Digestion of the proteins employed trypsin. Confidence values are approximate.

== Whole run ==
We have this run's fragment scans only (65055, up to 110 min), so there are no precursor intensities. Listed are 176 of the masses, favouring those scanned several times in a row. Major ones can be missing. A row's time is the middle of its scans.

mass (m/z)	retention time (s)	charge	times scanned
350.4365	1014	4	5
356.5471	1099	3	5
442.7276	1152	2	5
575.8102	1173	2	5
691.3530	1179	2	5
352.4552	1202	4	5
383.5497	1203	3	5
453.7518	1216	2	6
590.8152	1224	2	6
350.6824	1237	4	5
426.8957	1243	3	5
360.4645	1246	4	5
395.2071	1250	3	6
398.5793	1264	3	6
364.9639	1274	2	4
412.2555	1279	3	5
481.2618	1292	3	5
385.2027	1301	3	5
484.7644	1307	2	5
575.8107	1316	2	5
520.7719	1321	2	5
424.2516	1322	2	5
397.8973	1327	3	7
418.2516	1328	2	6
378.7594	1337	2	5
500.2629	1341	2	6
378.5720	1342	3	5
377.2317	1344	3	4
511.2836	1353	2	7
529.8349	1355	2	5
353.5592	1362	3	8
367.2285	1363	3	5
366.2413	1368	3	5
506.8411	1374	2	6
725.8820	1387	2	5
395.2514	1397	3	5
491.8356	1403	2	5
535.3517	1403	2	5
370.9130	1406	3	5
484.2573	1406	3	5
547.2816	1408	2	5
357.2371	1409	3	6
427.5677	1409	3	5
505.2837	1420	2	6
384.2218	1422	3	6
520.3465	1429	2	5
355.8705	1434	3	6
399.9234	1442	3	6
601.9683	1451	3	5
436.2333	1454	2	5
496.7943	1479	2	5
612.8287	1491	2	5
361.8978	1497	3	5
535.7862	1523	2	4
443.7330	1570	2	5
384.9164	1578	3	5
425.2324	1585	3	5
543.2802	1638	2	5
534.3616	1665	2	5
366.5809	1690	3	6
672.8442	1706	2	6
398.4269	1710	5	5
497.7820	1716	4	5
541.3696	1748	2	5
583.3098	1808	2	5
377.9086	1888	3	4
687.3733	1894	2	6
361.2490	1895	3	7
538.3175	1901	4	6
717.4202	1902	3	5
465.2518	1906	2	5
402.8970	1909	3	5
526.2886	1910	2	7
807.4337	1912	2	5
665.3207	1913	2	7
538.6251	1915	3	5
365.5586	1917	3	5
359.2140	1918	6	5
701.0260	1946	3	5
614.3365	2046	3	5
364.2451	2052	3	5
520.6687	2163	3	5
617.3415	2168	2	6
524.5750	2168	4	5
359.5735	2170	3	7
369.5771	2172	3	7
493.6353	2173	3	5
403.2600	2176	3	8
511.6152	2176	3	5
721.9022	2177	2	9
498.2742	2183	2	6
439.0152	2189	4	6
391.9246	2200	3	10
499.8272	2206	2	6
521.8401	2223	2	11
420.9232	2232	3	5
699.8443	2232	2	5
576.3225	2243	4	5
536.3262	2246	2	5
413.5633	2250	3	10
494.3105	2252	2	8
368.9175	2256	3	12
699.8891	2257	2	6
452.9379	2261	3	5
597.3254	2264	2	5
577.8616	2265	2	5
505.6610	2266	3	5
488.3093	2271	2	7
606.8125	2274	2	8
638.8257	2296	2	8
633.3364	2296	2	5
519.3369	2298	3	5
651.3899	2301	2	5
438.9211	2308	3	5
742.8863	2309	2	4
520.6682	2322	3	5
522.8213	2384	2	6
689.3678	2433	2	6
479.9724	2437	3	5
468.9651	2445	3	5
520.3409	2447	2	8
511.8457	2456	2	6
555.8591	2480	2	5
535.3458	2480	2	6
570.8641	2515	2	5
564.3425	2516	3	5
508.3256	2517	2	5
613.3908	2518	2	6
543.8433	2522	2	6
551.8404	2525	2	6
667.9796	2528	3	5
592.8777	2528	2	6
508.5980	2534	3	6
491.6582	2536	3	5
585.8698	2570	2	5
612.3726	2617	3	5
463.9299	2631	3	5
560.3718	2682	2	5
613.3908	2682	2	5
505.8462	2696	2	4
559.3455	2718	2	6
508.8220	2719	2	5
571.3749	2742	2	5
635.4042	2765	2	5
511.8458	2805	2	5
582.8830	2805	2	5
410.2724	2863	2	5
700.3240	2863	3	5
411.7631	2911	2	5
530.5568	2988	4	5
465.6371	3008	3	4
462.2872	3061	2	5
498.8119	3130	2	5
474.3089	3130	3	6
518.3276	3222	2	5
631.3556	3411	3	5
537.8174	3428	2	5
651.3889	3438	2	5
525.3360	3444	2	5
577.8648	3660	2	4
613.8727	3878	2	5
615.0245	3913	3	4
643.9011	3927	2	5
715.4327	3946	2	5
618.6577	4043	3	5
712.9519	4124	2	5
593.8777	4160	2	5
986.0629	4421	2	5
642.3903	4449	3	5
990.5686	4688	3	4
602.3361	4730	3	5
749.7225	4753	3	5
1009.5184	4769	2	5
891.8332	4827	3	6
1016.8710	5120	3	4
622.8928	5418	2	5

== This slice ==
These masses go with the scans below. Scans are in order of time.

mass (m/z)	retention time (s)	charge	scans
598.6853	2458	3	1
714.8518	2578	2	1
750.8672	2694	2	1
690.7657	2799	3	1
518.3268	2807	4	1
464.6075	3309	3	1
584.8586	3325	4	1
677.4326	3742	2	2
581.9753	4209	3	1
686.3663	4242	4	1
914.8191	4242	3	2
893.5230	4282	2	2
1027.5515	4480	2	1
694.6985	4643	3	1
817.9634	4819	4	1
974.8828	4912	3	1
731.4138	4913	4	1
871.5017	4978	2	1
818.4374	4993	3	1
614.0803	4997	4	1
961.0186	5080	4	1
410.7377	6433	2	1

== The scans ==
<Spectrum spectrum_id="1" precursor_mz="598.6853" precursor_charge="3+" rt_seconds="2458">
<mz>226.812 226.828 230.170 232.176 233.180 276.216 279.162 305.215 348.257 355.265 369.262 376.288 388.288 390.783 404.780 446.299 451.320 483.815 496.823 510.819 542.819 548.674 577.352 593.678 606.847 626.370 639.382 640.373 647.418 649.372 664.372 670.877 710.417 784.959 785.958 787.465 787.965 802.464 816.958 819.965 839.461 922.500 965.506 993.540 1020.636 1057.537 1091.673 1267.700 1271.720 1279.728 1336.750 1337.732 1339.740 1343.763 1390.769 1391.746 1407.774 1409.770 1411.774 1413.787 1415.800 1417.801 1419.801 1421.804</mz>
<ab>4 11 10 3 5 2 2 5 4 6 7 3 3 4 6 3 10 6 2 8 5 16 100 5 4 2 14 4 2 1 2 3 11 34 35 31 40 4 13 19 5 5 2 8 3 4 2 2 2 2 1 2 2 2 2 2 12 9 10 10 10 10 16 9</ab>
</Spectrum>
Peptide call: (+304.21)-K(+304.21)AM(+15.99)EAGMK(+304.21)
ID confidence: very likely
Labelled peaks:
305.215	whole tag
369.262	b1^2+
404.780	b2^2+
451.320	y1
542.819	b4^2+
577.352	precursor-CH4SO^3+
606.847	b6^2+
639.382	y3
710.417	y4
839.461	y5
922.500	y6-CH4SO
993.540	y7-CH4SO
1020.636	b4-CH4SO
1057.537	y7
1091.673	b5-CH4SO
1279.728	b7-CH4SO

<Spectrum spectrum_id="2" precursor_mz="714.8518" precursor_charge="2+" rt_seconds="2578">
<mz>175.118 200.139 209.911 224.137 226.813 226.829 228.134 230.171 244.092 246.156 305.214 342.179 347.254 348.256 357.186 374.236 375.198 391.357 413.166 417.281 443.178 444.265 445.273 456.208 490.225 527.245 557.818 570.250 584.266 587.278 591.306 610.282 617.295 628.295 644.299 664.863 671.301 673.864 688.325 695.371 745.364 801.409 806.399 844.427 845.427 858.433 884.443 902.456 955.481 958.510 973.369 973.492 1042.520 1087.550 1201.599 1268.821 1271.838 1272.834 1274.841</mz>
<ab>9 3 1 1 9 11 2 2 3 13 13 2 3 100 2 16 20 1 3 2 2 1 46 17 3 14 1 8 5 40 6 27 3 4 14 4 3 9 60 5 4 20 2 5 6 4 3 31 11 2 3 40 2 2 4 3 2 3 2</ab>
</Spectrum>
Peptide call: (+304.21)-C(+47.98)ATITPDEAR
ID confidence: very likely
Labelled peaks:
175.118	y1
246.156	y2
305.214	whole tag
357.186	y3-H2O
375.198	y3
413.166	int(PDEA)
443.178	int(TPDE)
456.208	b1
490.225	y4
527.245	b2
570.250	y5-NH3
587.278	y5
610.282	b3-H2O
628.295	b3
671.301	y6-NH3
688.325	y6
801.409	y7
884.443	y8-H2O
902.456	y8
955.481	y9-H2O
973.492	y9

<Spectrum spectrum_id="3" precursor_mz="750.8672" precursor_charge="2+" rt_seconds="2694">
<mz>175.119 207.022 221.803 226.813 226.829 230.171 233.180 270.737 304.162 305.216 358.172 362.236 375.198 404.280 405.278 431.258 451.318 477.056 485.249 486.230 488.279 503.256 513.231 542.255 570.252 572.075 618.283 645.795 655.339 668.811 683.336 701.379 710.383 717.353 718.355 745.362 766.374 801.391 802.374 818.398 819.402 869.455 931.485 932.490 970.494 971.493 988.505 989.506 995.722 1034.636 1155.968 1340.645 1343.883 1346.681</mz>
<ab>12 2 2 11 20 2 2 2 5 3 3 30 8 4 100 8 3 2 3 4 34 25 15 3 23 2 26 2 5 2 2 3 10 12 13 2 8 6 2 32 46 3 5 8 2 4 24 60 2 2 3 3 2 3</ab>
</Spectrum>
Peptide call: (+304.21)-GC(+47.98)GITVDQAER
ID confidence: very likely
Labelled peaks:
175.119	y1
304.162	y2
305.216	whole tag
358.172	y3-NH3
362.236	b1
375.198	y3
485.249	y4-H2O
486.230	y4-NH3
503.256	y4
513.231	b2
542.255	a3
570.252	b3
618.283	y5
655.339	a4
683.336	b4
717.353	y6
766.374	b5-H2O
818.398	y7
931.485	y8
970.494	y9-H2O
988.505	y9

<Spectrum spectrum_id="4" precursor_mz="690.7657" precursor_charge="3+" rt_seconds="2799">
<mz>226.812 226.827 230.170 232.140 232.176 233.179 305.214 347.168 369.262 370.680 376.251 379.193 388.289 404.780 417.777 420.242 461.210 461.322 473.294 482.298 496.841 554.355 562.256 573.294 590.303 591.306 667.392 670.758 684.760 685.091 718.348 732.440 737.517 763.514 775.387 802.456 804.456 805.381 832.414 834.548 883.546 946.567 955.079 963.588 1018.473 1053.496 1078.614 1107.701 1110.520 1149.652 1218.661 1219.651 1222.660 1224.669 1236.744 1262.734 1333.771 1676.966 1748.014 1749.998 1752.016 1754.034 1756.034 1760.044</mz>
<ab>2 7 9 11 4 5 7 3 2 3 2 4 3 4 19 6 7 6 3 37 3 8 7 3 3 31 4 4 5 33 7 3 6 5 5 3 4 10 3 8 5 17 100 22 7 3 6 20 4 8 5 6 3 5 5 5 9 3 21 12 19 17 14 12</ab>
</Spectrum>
Peptide call: (+304.21)-K(+304.21)ALADEAGVK(+304.21)R
ID confidence: near certain
Labelled peaks:
305.214	whole tag
369.262	b1^2+
404.780	b2^2+
417.777	y5^2+
461.322	b3^2+
473.294	y6-H2O^2+
482.298	y6^2+
496.841	b4^2+
554.355	b5^2+
667.392	y10^2+
684.760	precursor-H2O^3+
685.091	precursor-NH3^3+
732.440	b9^2+
737.517	b1
763.514	y4
834.548	y5
946.567	y6-NH3
963.588	y6
1078.614	y7
1107.701	b5
1149.652	y8
1236.744	b6
1262.734	y9
1333.771	y10

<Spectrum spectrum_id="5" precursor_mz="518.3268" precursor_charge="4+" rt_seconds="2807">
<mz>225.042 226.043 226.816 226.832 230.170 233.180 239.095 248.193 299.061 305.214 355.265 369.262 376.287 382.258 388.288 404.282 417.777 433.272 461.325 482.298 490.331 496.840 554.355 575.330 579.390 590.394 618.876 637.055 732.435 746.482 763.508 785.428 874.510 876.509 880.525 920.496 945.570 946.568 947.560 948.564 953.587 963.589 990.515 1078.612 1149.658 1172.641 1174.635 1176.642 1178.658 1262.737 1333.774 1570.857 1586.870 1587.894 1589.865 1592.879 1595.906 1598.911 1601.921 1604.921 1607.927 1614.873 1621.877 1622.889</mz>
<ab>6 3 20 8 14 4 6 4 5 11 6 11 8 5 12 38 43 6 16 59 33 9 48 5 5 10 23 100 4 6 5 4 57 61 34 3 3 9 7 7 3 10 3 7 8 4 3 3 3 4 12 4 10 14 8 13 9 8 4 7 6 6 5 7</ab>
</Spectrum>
The same neutral mass as scan 4, at another charge and at about the same time. Recurring here: scan 4's y4, y5^2+, y6, y6^2+, y7, y8, y9 and y10.
Peptide call: (+304.21)-K(+304.21)ALADEAGVK(+304.21)R
ID confidence: near certain
Labelled peaks:
305.214	whole tag
369.262	b1^2+
382.258	y4^2+
417.777	y5^2+
461.325	b3^2+
482.298	y6^2+
496.840	b4^2+
554.355	b5^2+
575.330	y8^2+
590.394	y2-NH3
618.876	b6^2+
732.435	b9^2+
746.482	y4-NH3
763.508	y4
945.570	y6-H2O
946.568	y6-NH3
963.589	y6
1078.612	y7
1149.658	y8
1262.737	y9
1333.774	y10

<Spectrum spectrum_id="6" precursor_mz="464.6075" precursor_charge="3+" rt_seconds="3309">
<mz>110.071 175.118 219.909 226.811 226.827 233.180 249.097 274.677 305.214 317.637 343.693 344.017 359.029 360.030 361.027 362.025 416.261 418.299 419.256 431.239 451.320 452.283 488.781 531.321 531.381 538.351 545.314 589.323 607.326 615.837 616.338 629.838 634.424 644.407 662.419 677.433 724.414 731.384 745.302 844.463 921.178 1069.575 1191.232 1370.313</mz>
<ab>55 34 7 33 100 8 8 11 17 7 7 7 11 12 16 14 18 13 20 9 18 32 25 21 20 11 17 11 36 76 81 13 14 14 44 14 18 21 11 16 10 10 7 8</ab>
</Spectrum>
Peptide call: (+304.21)-SRLWELQR
ID confidence: very likely
Labelled peaks:
175.118	y1
274.677	b2^2+
305.214	whole tag
416.261	y3
488.781	b5^2+
531.321	b2-NH3
644.407	b3-NH3
731.384	y5
844.463	y6

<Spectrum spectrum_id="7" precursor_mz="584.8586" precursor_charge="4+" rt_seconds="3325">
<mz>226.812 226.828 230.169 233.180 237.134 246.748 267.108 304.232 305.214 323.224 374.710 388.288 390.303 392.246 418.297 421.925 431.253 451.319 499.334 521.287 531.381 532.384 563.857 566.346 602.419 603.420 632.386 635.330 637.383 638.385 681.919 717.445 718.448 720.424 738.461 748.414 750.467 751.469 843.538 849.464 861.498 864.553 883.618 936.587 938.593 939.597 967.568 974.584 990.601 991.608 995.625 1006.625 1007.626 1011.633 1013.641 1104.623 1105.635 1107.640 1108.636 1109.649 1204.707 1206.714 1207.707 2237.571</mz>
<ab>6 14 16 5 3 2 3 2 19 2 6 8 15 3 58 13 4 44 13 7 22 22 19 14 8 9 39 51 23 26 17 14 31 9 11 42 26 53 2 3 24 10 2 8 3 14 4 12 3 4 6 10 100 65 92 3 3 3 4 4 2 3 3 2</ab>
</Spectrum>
Peptide call: (+304.21)-SENILIVHENK(+304.21)K(+304.21)
ID confidence: near certain
Labelled peaks:
305.214	whole tag
392.246	b1
421.925	y5^3+
451.319	y1
499.334	y3^2+
521.287	b2
563.857	y4^2+
632.386	y5^2+
635.330	b3
681.919	y6^2+
720.424	a4
738.461	y7^2+
748.414	b4
861.498	b5
883.618	y2
974.584	b6

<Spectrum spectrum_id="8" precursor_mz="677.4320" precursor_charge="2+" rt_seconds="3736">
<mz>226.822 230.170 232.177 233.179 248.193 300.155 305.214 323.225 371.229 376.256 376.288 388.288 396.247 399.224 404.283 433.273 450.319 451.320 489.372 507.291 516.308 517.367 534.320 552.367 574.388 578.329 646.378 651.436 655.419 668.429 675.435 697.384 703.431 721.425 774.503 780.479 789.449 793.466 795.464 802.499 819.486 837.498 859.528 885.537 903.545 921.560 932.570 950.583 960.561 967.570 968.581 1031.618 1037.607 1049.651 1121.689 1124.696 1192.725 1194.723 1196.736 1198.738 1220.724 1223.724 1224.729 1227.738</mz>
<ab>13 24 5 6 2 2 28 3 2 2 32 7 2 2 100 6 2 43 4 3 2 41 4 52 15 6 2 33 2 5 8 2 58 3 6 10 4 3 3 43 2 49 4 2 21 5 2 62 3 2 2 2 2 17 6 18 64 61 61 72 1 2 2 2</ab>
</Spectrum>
Peptide call: (+304.21)-VLGEVTK(+304.21)
ID confidence: near certain
Labelled peaks:
300.155	int(LGE)
305.214	whole tag
376.288	a1
399.224	int(LGEV)
404.283	b1
451.320	y1
489.372	a2
517.367	b2
552.367	y2
574.388	b3
651.436	y3
668.429	precursor-H2O^2+
675.435	a4
703.431	b4
774.503	a5
780.479	y4
802.499	b5
819.486	y5-H2O
837.498	y5
885.537	b6-H2O
903.545	b6
932.570	y6-H2O
950.583	y6

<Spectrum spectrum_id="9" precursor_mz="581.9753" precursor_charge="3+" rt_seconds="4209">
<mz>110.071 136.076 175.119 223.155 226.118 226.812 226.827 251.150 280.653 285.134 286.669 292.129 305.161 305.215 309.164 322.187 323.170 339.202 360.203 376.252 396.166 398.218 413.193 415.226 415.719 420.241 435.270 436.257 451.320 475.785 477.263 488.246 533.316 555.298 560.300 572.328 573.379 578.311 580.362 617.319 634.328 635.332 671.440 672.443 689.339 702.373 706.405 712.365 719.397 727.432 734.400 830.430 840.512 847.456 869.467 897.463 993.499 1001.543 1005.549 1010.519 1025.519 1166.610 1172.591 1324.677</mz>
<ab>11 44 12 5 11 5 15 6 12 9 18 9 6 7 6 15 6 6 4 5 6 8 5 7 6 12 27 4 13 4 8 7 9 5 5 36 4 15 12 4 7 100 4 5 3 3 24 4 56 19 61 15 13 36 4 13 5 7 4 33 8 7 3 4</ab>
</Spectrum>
Peptide call: (+304.21)-DGTGVYQFHIFR
ID confidence: near certain
Labelled peaks:
110.071	immonium H
136.076	immonium Y
175.119	y1
223.155	int(HI-CO)
251.150	int(HI)
285.134	int(FH)
286.669	y4^2+
292.129	int(YQ)
305.161	y2-NH3
305.215	whole tag
322.187	y2
360.203	y5^2+
398.218	int(FHI)
413.193	int(QFH)
415.719	y6-NH3^2+
420.241	b1
435.270	y3
477.263	b2
555.298	y8^2+
560.300	b3-H2O
572.328	y4
578.311	b3
617.319	b4-H2O
634.328	y10^2+
635.332	b4
702.373	y5-NH3
706.405	a5
719.397	y5
734.400	b5
830.430	y6-NH3
847.456	y6
869.467	a6
897.463	b6
993.499	y7-NH3
1010.519	y7
1025.519	b7
1166.610	y9
1172.591	b8
1324.677	y11

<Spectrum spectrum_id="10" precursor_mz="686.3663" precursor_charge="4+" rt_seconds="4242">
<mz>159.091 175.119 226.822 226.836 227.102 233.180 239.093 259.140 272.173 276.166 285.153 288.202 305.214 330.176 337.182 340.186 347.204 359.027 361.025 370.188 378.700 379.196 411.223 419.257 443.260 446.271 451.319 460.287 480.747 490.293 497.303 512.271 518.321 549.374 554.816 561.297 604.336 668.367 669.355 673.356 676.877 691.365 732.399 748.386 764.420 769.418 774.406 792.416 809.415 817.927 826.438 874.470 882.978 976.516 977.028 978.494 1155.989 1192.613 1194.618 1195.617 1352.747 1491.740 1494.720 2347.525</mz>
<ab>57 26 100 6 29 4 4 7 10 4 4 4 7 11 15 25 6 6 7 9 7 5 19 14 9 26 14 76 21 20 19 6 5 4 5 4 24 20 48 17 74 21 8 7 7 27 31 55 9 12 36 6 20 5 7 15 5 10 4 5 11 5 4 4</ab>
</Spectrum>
Peptide call: (+304.21)-NANSTWLNGQPFDK(+304.21)DLSAR
ID confidence: near certain
Labelled peaks:
159.091	immonium W
175.119	y1
285.153	int(LNG)
305.214	whole tag
419.257	b1
446.271	y4
490.293	b2
497.303	y6^2+
554.816	y7^2+
561.297	y5
604.336	b3
668.367	y9-NH3^2+
673.356	b4-H2O
676.877	y9^2+
691.365	b4
732.399	y10-NH3^2+
764.420	a5
769.418	y11^2+
774.406	b5-H2O
792.416	b5
817.927	y12-NH3^2+
826.438	y12^2+
874.470	y13-NH3^2+
882.978	y13^2+
978.494	b6
1352.747	y9

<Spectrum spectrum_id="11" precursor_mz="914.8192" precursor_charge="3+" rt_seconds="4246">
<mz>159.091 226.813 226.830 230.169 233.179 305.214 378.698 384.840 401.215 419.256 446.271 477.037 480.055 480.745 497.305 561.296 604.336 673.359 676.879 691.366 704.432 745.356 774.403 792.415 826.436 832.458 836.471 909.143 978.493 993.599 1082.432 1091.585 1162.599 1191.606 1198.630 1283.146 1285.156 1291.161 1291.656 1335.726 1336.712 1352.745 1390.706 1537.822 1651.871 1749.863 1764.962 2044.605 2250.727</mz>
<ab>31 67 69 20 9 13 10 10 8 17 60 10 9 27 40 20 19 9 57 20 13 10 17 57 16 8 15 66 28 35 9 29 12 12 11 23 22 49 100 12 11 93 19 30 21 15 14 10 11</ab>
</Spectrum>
Same neutral mass as scan 10, at another charge and at about the same time. Shared peaks include scan 10's b5, b6, y4, y5, y6^2+, y9, y9^2+ and y12^2+.
Peptide call: (+304.21)-NANSTWLNGQPFDK(+304.21)DLSAR
ID confidence: near certain
Labelled peaks:
159.091	immonium W
305.214	whole tag
401.215	int(TWL)
419.256	b1
446.271	y4
497.305	y6^2+
561.296	y5
604.336	b3
673.359	b4-H2O
676.879	y9^2+
691.366	b4
774.403	b5-H2O
792.415	b5
826.436	y12^2+
909.143	precursor-NH3^3+
978.493	b6
993.599	y6
1091.585	b7
1162.599	y18^2+
1335.726	y9-NH3
1352.745	y9
1390.706	b10
1537.822	y11
1651.871	y12
1749.863	b13
1764.962	y13

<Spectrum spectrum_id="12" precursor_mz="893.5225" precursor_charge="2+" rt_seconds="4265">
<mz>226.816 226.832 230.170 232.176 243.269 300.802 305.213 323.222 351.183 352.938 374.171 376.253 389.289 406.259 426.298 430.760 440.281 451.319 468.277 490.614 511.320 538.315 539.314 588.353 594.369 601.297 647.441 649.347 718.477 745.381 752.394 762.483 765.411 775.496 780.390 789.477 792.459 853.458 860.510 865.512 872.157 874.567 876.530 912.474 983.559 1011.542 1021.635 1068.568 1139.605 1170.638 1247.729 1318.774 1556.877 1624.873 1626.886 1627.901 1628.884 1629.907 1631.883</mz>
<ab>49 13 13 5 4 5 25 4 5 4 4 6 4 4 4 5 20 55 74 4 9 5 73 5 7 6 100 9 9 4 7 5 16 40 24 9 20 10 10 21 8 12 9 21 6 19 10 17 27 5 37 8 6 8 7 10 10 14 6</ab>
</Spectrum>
Peptide call: (+304.21)-YAPEFVGAPVK(+304.21)
ID confidence: near certain
Labelled peaks:
305.213	whole tag
374.171	int(PEF)
440.281	a1
451.319	y1
468.277	b1
511.320	y7^2+
539.314	b2
601.297	int(PEFVGA)
647.441	y3
718.477	y4
765.411	b4
775.496	y5
874.567	y6
912.474	b5
1011.542	b6
1021.635	y7
1068.568	b7
1139.605	b8
1247.729	y9
1318.774	y10

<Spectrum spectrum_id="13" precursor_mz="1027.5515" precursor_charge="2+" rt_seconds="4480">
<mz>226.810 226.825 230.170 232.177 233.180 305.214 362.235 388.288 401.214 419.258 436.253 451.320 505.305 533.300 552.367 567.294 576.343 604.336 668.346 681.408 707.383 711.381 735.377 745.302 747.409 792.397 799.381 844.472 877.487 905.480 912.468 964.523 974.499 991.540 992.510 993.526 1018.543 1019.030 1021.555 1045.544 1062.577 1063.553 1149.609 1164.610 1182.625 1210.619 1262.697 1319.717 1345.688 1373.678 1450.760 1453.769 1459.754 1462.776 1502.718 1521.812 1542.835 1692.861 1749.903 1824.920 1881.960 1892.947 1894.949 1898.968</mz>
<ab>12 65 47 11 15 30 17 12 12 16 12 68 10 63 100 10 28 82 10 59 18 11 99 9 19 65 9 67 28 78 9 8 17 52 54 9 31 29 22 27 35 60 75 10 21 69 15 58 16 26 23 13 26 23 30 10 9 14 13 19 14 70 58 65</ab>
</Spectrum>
Peptide call: (+304.21)-GGNAMGLSAFYETK(+304.21)
ID confidence: near certain
Labelled peaks:
305.214	whole tag
362.235	b1
419.258	b2
451.320	y1
505.305	a3
533.300	b3
552.367	y2
576.343	a4
604.336	b4
681.408	y3
707.383	a5
735.377	b5
792.397	b6
844.472	y4
877.487	a7
905.480	b7
964.523	a8
974.499	b8-H2O
991.540	y5
992.510	b8
1018.543	precursor-H2O^2+
1019.030	precursor-NH3^2+
1045.544	b9-H2O
1062.577	y6
1063.553	b9
1149.609	y7
1182.625	a10
1210.619	b10
1262.697	y8
1319.717	y9
1345.688	a11
1373.678	b11
1450.760	y10
1502.718	b12
1692.861	y13

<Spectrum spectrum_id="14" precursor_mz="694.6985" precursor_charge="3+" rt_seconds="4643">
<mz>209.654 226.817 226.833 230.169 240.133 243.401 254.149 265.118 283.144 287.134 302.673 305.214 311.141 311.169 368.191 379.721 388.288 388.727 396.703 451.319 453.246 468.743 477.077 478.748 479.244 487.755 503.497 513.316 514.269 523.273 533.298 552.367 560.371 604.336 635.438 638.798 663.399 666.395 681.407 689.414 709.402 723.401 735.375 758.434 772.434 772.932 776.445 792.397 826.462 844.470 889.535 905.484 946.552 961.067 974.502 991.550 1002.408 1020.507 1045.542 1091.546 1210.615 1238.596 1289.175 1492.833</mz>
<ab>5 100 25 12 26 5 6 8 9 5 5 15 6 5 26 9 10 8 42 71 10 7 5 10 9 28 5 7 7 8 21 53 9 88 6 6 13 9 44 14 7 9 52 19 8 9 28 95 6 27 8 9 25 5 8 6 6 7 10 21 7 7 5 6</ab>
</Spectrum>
Against scan 13, this peptide measures about 27.99 Da heavier. Recurring here: scan 13's b5, b6, b7, y1, y2, y3, y4 and y5. Shifted by that mass: scan 13's b8 to 1020.507, b9 to 1091.546.
Peptide call: (+304.21)-GGNAMGLS(+27.99)AFYETK(+304.21)
ID confidence: very likely
Labelled peaks:
283.144	int(FY-CO)
305.214	whole tag
311.141	int(FY)
451.319	y1
487.755	y5-NH3^2+
523.273	y6-NH3^2+
533.298	b3
552.367	y2
604.336	b4
663.399	y3-H2O
681.407	y3
735.375	b5
792.397	b6
826.462	y4-H2O
844.470	y4
905.484	b7
974.502	y5-NH3
991.550	y5
1020.507	b8
1045.542	y6-NH3
1091.546	b9

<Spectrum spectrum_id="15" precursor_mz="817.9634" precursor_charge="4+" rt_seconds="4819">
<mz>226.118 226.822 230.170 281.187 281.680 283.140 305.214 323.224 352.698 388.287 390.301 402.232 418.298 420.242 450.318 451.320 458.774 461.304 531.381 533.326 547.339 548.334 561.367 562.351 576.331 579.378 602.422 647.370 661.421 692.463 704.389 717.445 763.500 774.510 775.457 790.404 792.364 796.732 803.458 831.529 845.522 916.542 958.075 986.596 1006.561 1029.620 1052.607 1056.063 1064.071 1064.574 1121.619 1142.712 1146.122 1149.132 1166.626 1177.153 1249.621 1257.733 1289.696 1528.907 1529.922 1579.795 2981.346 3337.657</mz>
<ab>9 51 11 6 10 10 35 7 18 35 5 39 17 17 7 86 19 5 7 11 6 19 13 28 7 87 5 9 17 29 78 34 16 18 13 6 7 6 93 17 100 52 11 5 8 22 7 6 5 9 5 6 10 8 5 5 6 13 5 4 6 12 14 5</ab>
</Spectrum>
Peptide call: (+304.21)-DINGVLLLDK(+304.21)PQGMSSNDALQK(+304.21)
ID confidence: near certain
Labelled peaks:
226.118	int(PQ)
281.680	y2-NH3^2+
283.140	int(PQG)
305.214	whole tag
420.242	b1
451.320	y1
533.326	b2
548.334	int(DK(+304.21))
561.367	y2-H2O
562.351	y2-NH3
579.378	y2
647.370	b3
661.421	int(LDK(+304.21))
692.463	y3
704.389	b4
763.500	y4
774.510	int(LLDK(+304.21))
790.404	y12^2+
803.458	b5
845.522	b10^2+
916.542	b6
958.075	b12^2+
986.596	b13^2+
1006.561	y13^2+
1029.620	b7
1064.071	y14^2+
1064.574	y14^2+ 13C
1142.712	b8
1166.626	y8
1177.153	y16^2+
1257.733	b9
1579.795	y12

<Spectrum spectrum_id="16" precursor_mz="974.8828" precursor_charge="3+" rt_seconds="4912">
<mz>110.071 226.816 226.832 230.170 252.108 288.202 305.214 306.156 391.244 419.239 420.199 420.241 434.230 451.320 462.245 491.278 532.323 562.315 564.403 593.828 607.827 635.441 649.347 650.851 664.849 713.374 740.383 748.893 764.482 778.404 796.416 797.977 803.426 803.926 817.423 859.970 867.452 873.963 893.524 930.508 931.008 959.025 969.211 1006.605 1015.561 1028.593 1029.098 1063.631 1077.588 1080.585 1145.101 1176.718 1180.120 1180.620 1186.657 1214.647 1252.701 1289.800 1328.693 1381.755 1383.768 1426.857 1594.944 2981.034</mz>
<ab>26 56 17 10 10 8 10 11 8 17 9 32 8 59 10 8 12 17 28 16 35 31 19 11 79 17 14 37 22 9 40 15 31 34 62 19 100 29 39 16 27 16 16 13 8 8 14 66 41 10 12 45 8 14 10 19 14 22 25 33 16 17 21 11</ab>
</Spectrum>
Peptide call: (+304.21)-DAASFAPLHNPAHLIGIEEALK(+304.21)
ID confidence: near certain
Labelled peaks:
110.071	immonium H
252.108	int(HN)
305.214	whole tag
306.156	int(PAH)
419.239	int(APLH)
420.199	int(HNPA)
420.241	b1
451.320	y1
462.245	int(PLHN)
491.278	b2
532.323	y7^2+
562.315	b3
564.403	y2
607.827	b9^2+
635.441	y3
649.347	b4
664.849	b10^2+
713.374	b11^2+
740.383	b12-NH3^2+
748.893	b12^2+
764.482	y4
778.404	b5-H2O
796.416	b5
797.977	y12^2+
817.423	b13^2+
867.452	b6
873.963	b14^2+
893.524	y5
930.508	b15^2+
931.008	b15^2+ 13C
959.025	b16^2+
969.211	precursor-NH3^3+
1006.605	y6
1015.561	b17^2+
1028.593	y16^2+
1029.098	y16^2+ 13C
1063.631	y7
1077.588	b8
1176.718	y8
1180.120	b20^2+
1180.620	b20^2+ 13C
1186.657	a9
1214.647	b9
1289.800	y9
1328.693	b10
1426.857	y10
1594.944	y12

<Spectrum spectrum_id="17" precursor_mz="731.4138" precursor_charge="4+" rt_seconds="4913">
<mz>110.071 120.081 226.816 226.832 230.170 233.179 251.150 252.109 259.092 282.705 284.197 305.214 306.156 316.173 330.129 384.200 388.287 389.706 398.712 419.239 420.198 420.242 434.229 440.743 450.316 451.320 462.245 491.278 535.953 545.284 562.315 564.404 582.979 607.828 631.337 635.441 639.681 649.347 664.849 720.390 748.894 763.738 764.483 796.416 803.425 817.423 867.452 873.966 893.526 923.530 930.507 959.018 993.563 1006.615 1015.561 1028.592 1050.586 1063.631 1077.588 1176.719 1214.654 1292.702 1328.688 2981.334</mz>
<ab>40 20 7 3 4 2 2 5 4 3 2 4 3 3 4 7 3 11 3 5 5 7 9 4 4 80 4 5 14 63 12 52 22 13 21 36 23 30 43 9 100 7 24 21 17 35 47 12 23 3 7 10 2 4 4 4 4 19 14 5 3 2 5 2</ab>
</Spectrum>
The same neutral mass as scan 16, at another charge and at about the same time. Shared peaks include scan 16's y2, y3, y4, y5, y6, y7, y8 and y16^2+.
Peptide call: (+304.21)-DAASFAPLHNPAHLIGIEEALK(+304.21)
ID confidence: near certain
Labelled peaks:
110.071	immonium H
120.081	immonium F
251.150	int(LH)
252.109	int(HN)
259.092	int(EE)
282.705	y2^2+
284.197	int(LIG)
305.214	whole tag
306.156	int(PAH)
330.129	int(EEA)
419.239	int(APLH)
420.198	int(HNPA)
420.242	b1
451.320	y1
462.245	int(PLHN)
491.278	b2
545.284	b13^3+
562.315	b3
564.404	y2
582.979	b14^3+
607.828	b9^2+
631.337	b4-H2O
635.441	y3
639.681	b16^3+
649.347	b4
664.849	b10^2+
720.390	b18^3+
748.894	b12^2+
764.483	y4
796.416	b5
817.423	b13^2+
867.452	b6
873.966	b14^2+
893.526	y5
923.530	y14^2+
930.507	b15^2+
959.018	b16^2+
1006.615	y6
1015.561	b17^2+
1028.592	y16^2+
1063.631	y7
1077.588	b8
1176.719	y8
1214.654	b9
1328.688	b10

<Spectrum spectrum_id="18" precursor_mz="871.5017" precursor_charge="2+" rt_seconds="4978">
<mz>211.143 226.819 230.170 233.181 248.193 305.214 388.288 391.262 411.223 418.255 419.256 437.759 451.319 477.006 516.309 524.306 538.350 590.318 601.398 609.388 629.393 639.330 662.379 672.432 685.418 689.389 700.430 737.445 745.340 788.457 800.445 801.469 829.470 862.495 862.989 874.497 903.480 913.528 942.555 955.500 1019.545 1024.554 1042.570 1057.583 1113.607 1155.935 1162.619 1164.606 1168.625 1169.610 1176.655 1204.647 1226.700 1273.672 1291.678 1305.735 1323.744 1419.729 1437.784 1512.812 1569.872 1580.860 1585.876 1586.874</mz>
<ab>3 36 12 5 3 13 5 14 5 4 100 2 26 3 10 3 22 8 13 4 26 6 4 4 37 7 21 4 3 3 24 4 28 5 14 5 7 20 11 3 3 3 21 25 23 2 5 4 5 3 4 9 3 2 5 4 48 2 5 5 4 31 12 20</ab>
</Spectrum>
Peptide call: (+304.21)-NPLAELDFSK(+304.21)
ID confidence: near certain
Labelled peaks:
211.143	int(PL)
305.214	whole tag
391.262	a1
411.223	int(PLAE)
419.256	b1
451.319	y1
516.309	b2
524.306	int(PLAEL)
538.350	y2
601.398	a3
629.393	b3
639.330	int(PLAELD)
662.379	y9^2+
672.432	a4
685.418	y3
700.430	b4
800.445	y4
829.470	b5
862.495	precursor-H2O^2+
862.989	precursor-NH3^2+
913.528	y5
942.555	b6
1024.554	y6-H2O
1042.570	y6
1057.583	b7
1113.607	y7
1176.655	a8
1204.647	b8
1226.700	y8
1273.672	b9-H2O
1291.678	b9
1305.735	y9-H2O
1323.744	y9
Looks chimeric with: (+304.21)-NGNVVDYQTGPIIWGEPGTNGQHAFYQLIHQGTK(+304.21) (5+, m/z 870.45): b3 590.318, y3 609.388, b4 689.389, y4 737.445, b5 788.457, b6 903.480

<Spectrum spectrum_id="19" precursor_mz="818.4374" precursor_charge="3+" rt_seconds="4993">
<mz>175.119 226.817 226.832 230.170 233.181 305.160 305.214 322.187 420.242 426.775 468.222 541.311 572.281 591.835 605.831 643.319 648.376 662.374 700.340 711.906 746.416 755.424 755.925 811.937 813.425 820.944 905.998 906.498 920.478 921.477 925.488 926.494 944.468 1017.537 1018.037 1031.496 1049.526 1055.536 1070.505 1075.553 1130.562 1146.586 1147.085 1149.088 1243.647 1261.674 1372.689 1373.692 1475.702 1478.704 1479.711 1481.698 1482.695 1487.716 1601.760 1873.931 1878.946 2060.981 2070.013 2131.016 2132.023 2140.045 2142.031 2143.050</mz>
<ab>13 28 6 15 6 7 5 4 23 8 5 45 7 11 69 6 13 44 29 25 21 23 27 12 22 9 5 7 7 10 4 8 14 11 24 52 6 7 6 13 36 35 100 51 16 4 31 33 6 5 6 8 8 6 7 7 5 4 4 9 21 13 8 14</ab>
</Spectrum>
Peptide call: (+304.21)-DK(+304.21)NDEIVSMLGASYFR
ID confidence: near certain
Labelled peaks:
175.119	y1
305.160	y2-NH3
305.214	whole tag
322.187	y2
420.242	b1
426.775	b2^2+
468.222	y3-NH3
541.311	b4^2+
572.281	y4
605.831	b5^2+
643.319	y5
662.374	b6^2+
700.340	y6
711.906	b7^2+
746.416	b8-H2O^2+
755.424	b8^2+
755.925	b8^2+ 13C
811.937	b9-H2O^2+
813.425	y7
820.944	b9^2+
905.998	b11^2+
906.498	b11^2+ 13C
944.468	y8
1017.537	y15^2+
1018.037	y15^2+ 13C
1031.496	y9
1130.562	y10
1243.647	y11
1372.689	y12
1373.692	y12 13C
1487.716	y13
1601.760	y14

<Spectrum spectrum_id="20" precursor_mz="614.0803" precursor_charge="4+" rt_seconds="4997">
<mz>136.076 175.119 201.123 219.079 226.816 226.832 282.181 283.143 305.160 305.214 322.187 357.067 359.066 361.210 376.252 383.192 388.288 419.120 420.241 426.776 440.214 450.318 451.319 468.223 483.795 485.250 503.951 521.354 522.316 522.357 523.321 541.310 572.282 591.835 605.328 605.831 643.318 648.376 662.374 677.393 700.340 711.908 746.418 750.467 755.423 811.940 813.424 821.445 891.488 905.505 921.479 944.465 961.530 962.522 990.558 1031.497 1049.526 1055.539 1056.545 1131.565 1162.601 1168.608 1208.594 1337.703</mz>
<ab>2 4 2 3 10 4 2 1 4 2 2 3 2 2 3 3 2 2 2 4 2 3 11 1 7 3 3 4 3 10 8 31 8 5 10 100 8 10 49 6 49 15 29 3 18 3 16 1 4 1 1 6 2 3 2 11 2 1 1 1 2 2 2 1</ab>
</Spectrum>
Same neutral mass as scan 19, in a different charge state and at about the same time. Recurring here: that scan's y1, y2, y4, y5, y6, y7, y8 and y9.
Peptide call: (+304.21)-DK(+304.21)NDEIVSMLGASYFR
ID confidence: near certain
Labelled peaks:
136.076	immonium Y
175.119	y1
219.079	int(SM)
305.160	y2-NH3
305.214	whole tag
322.187	y2
420.241	b1
426.776	b2^2+
468.223	y3-NH3
483.795	b3^2+
485.250	y3
541.310	b4^2+
572.282	y4
605.831	b5^2+
643.318	y5
662.374	b6^2+
700.340	y6
711.908	b7^2+
746.418	b8-H2O^2+
755.423	b8^2+
811.940	b9-H2O^2+
813.424	y7
944.465	y8
1031.497	y9

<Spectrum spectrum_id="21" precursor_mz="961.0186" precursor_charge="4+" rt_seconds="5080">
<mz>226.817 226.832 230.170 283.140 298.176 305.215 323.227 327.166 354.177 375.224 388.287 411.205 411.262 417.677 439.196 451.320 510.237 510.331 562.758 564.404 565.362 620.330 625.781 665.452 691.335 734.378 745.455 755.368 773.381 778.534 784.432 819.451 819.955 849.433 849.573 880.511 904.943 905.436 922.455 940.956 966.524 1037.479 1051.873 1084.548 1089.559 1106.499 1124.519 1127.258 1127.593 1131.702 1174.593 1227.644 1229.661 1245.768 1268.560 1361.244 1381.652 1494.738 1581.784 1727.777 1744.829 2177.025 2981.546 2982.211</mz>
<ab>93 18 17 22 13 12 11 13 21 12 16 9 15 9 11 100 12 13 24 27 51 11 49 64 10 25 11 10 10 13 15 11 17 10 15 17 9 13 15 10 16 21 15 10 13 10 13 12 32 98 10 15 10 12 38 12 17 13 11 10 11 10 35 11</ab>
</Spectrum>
Peptide call: (+304.21)-NNSNSTDSSGILSYPNSGTPVTLVPGQAITLK(+304.21)
ID confidence: near certain
Labelled peaks:
283.140	int(PGQ)
298.176	int(TPV)
305.215	whole tag
354.177	int(PGQA)
411.262	int(PVTL)
451.320	y1
510.331	int(PVTLV)
564.404	y2
620.330	b3
665.452	y3
734.378	b4
778.534	y4
849.573	y5
905.436	b6-NH3
922.455	b6
1037.479	b7
1106.499	b8-H2O
1124.519	b8
1131.702	y8
1268.560	b10
1381.652	b11
1494.738	b12
1581.784	b13
1744.829	b14

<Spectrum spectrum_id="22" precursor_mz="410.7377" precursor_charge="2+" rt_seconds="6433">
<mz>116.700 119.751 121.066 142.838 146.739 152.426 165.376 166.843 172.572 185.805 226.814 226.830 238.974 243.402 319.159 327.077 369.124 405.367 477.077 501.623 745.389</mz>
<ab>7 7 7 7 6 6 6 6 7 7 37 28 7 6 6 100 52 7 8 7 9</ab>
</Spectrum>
Peptide call: no reliable match

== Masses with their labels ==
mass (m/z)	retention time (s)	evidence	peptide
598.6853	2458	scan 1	(+304.21)-K(+304.21)AM(+15.99)EAGMK(+304.21)
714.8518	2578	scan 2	(+304.21)-C(+47.98)ATITPDEAR
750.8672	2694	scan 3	(+304.21)-GC(+47.98)GITVDQAER
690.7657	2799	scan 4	(+304.21)-K(+304.21)ALADEAGVK(+304.21)R
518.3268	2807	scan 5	(+304.21)-K(+304.21)ALADEAGVK(+304.21)R
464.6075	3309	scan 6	(+304.21)-SRLWELQR
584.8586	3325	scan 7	(+304.21)-SENILIVHENK(+304.21)K(+304.21)
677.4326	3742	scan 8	(+304.21)-VLGEVTK(+304.21)
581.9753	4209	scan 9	(+304.21)-DGTGVYQFHIFR
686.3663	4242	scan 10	(+304.21)-NANSTWLNGQPFDK(+304.21)DLSAR
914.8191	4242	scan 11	(+304.21)-NANSTWLNGQPFDK(+304.21)DLSAR
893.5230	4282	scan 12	(+304.21)-YAPEFVGAPVK(+304.21)
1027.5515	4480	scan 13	(+304.21)-GGNAMGLSAFYETK(+304.21)
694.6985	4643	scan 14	(+304.21)-GGNAMGLS(+27.99)AFYETK(+304.21)
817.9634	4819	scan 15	(+304.21)-DINGVLLLDK(+304.21)PQGMSSNDALQK(+304.21)
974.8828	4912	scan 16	(+304.21)-DAASFAPLHNPAHLIGIEEALK(+304.21)
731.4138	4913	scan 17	(+304.21)-DAASFAPLHNPAHLIGIEEALK(+304.21)
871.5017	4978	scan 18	(+304.21)-NPLAELDFSK(+304.21)
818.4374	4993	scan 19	(+304.21)-DK(+304.21)NDEIVSMLGASYFR
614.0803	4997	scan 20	(+304.21)-DK(+304.21)NDEIVSMLGASYFR
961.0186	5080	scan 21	(+304.21)-NNSNSTDSSGILSYPNSGTPVTLVPGQAITLK(+304.21)
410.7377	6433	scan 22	unknown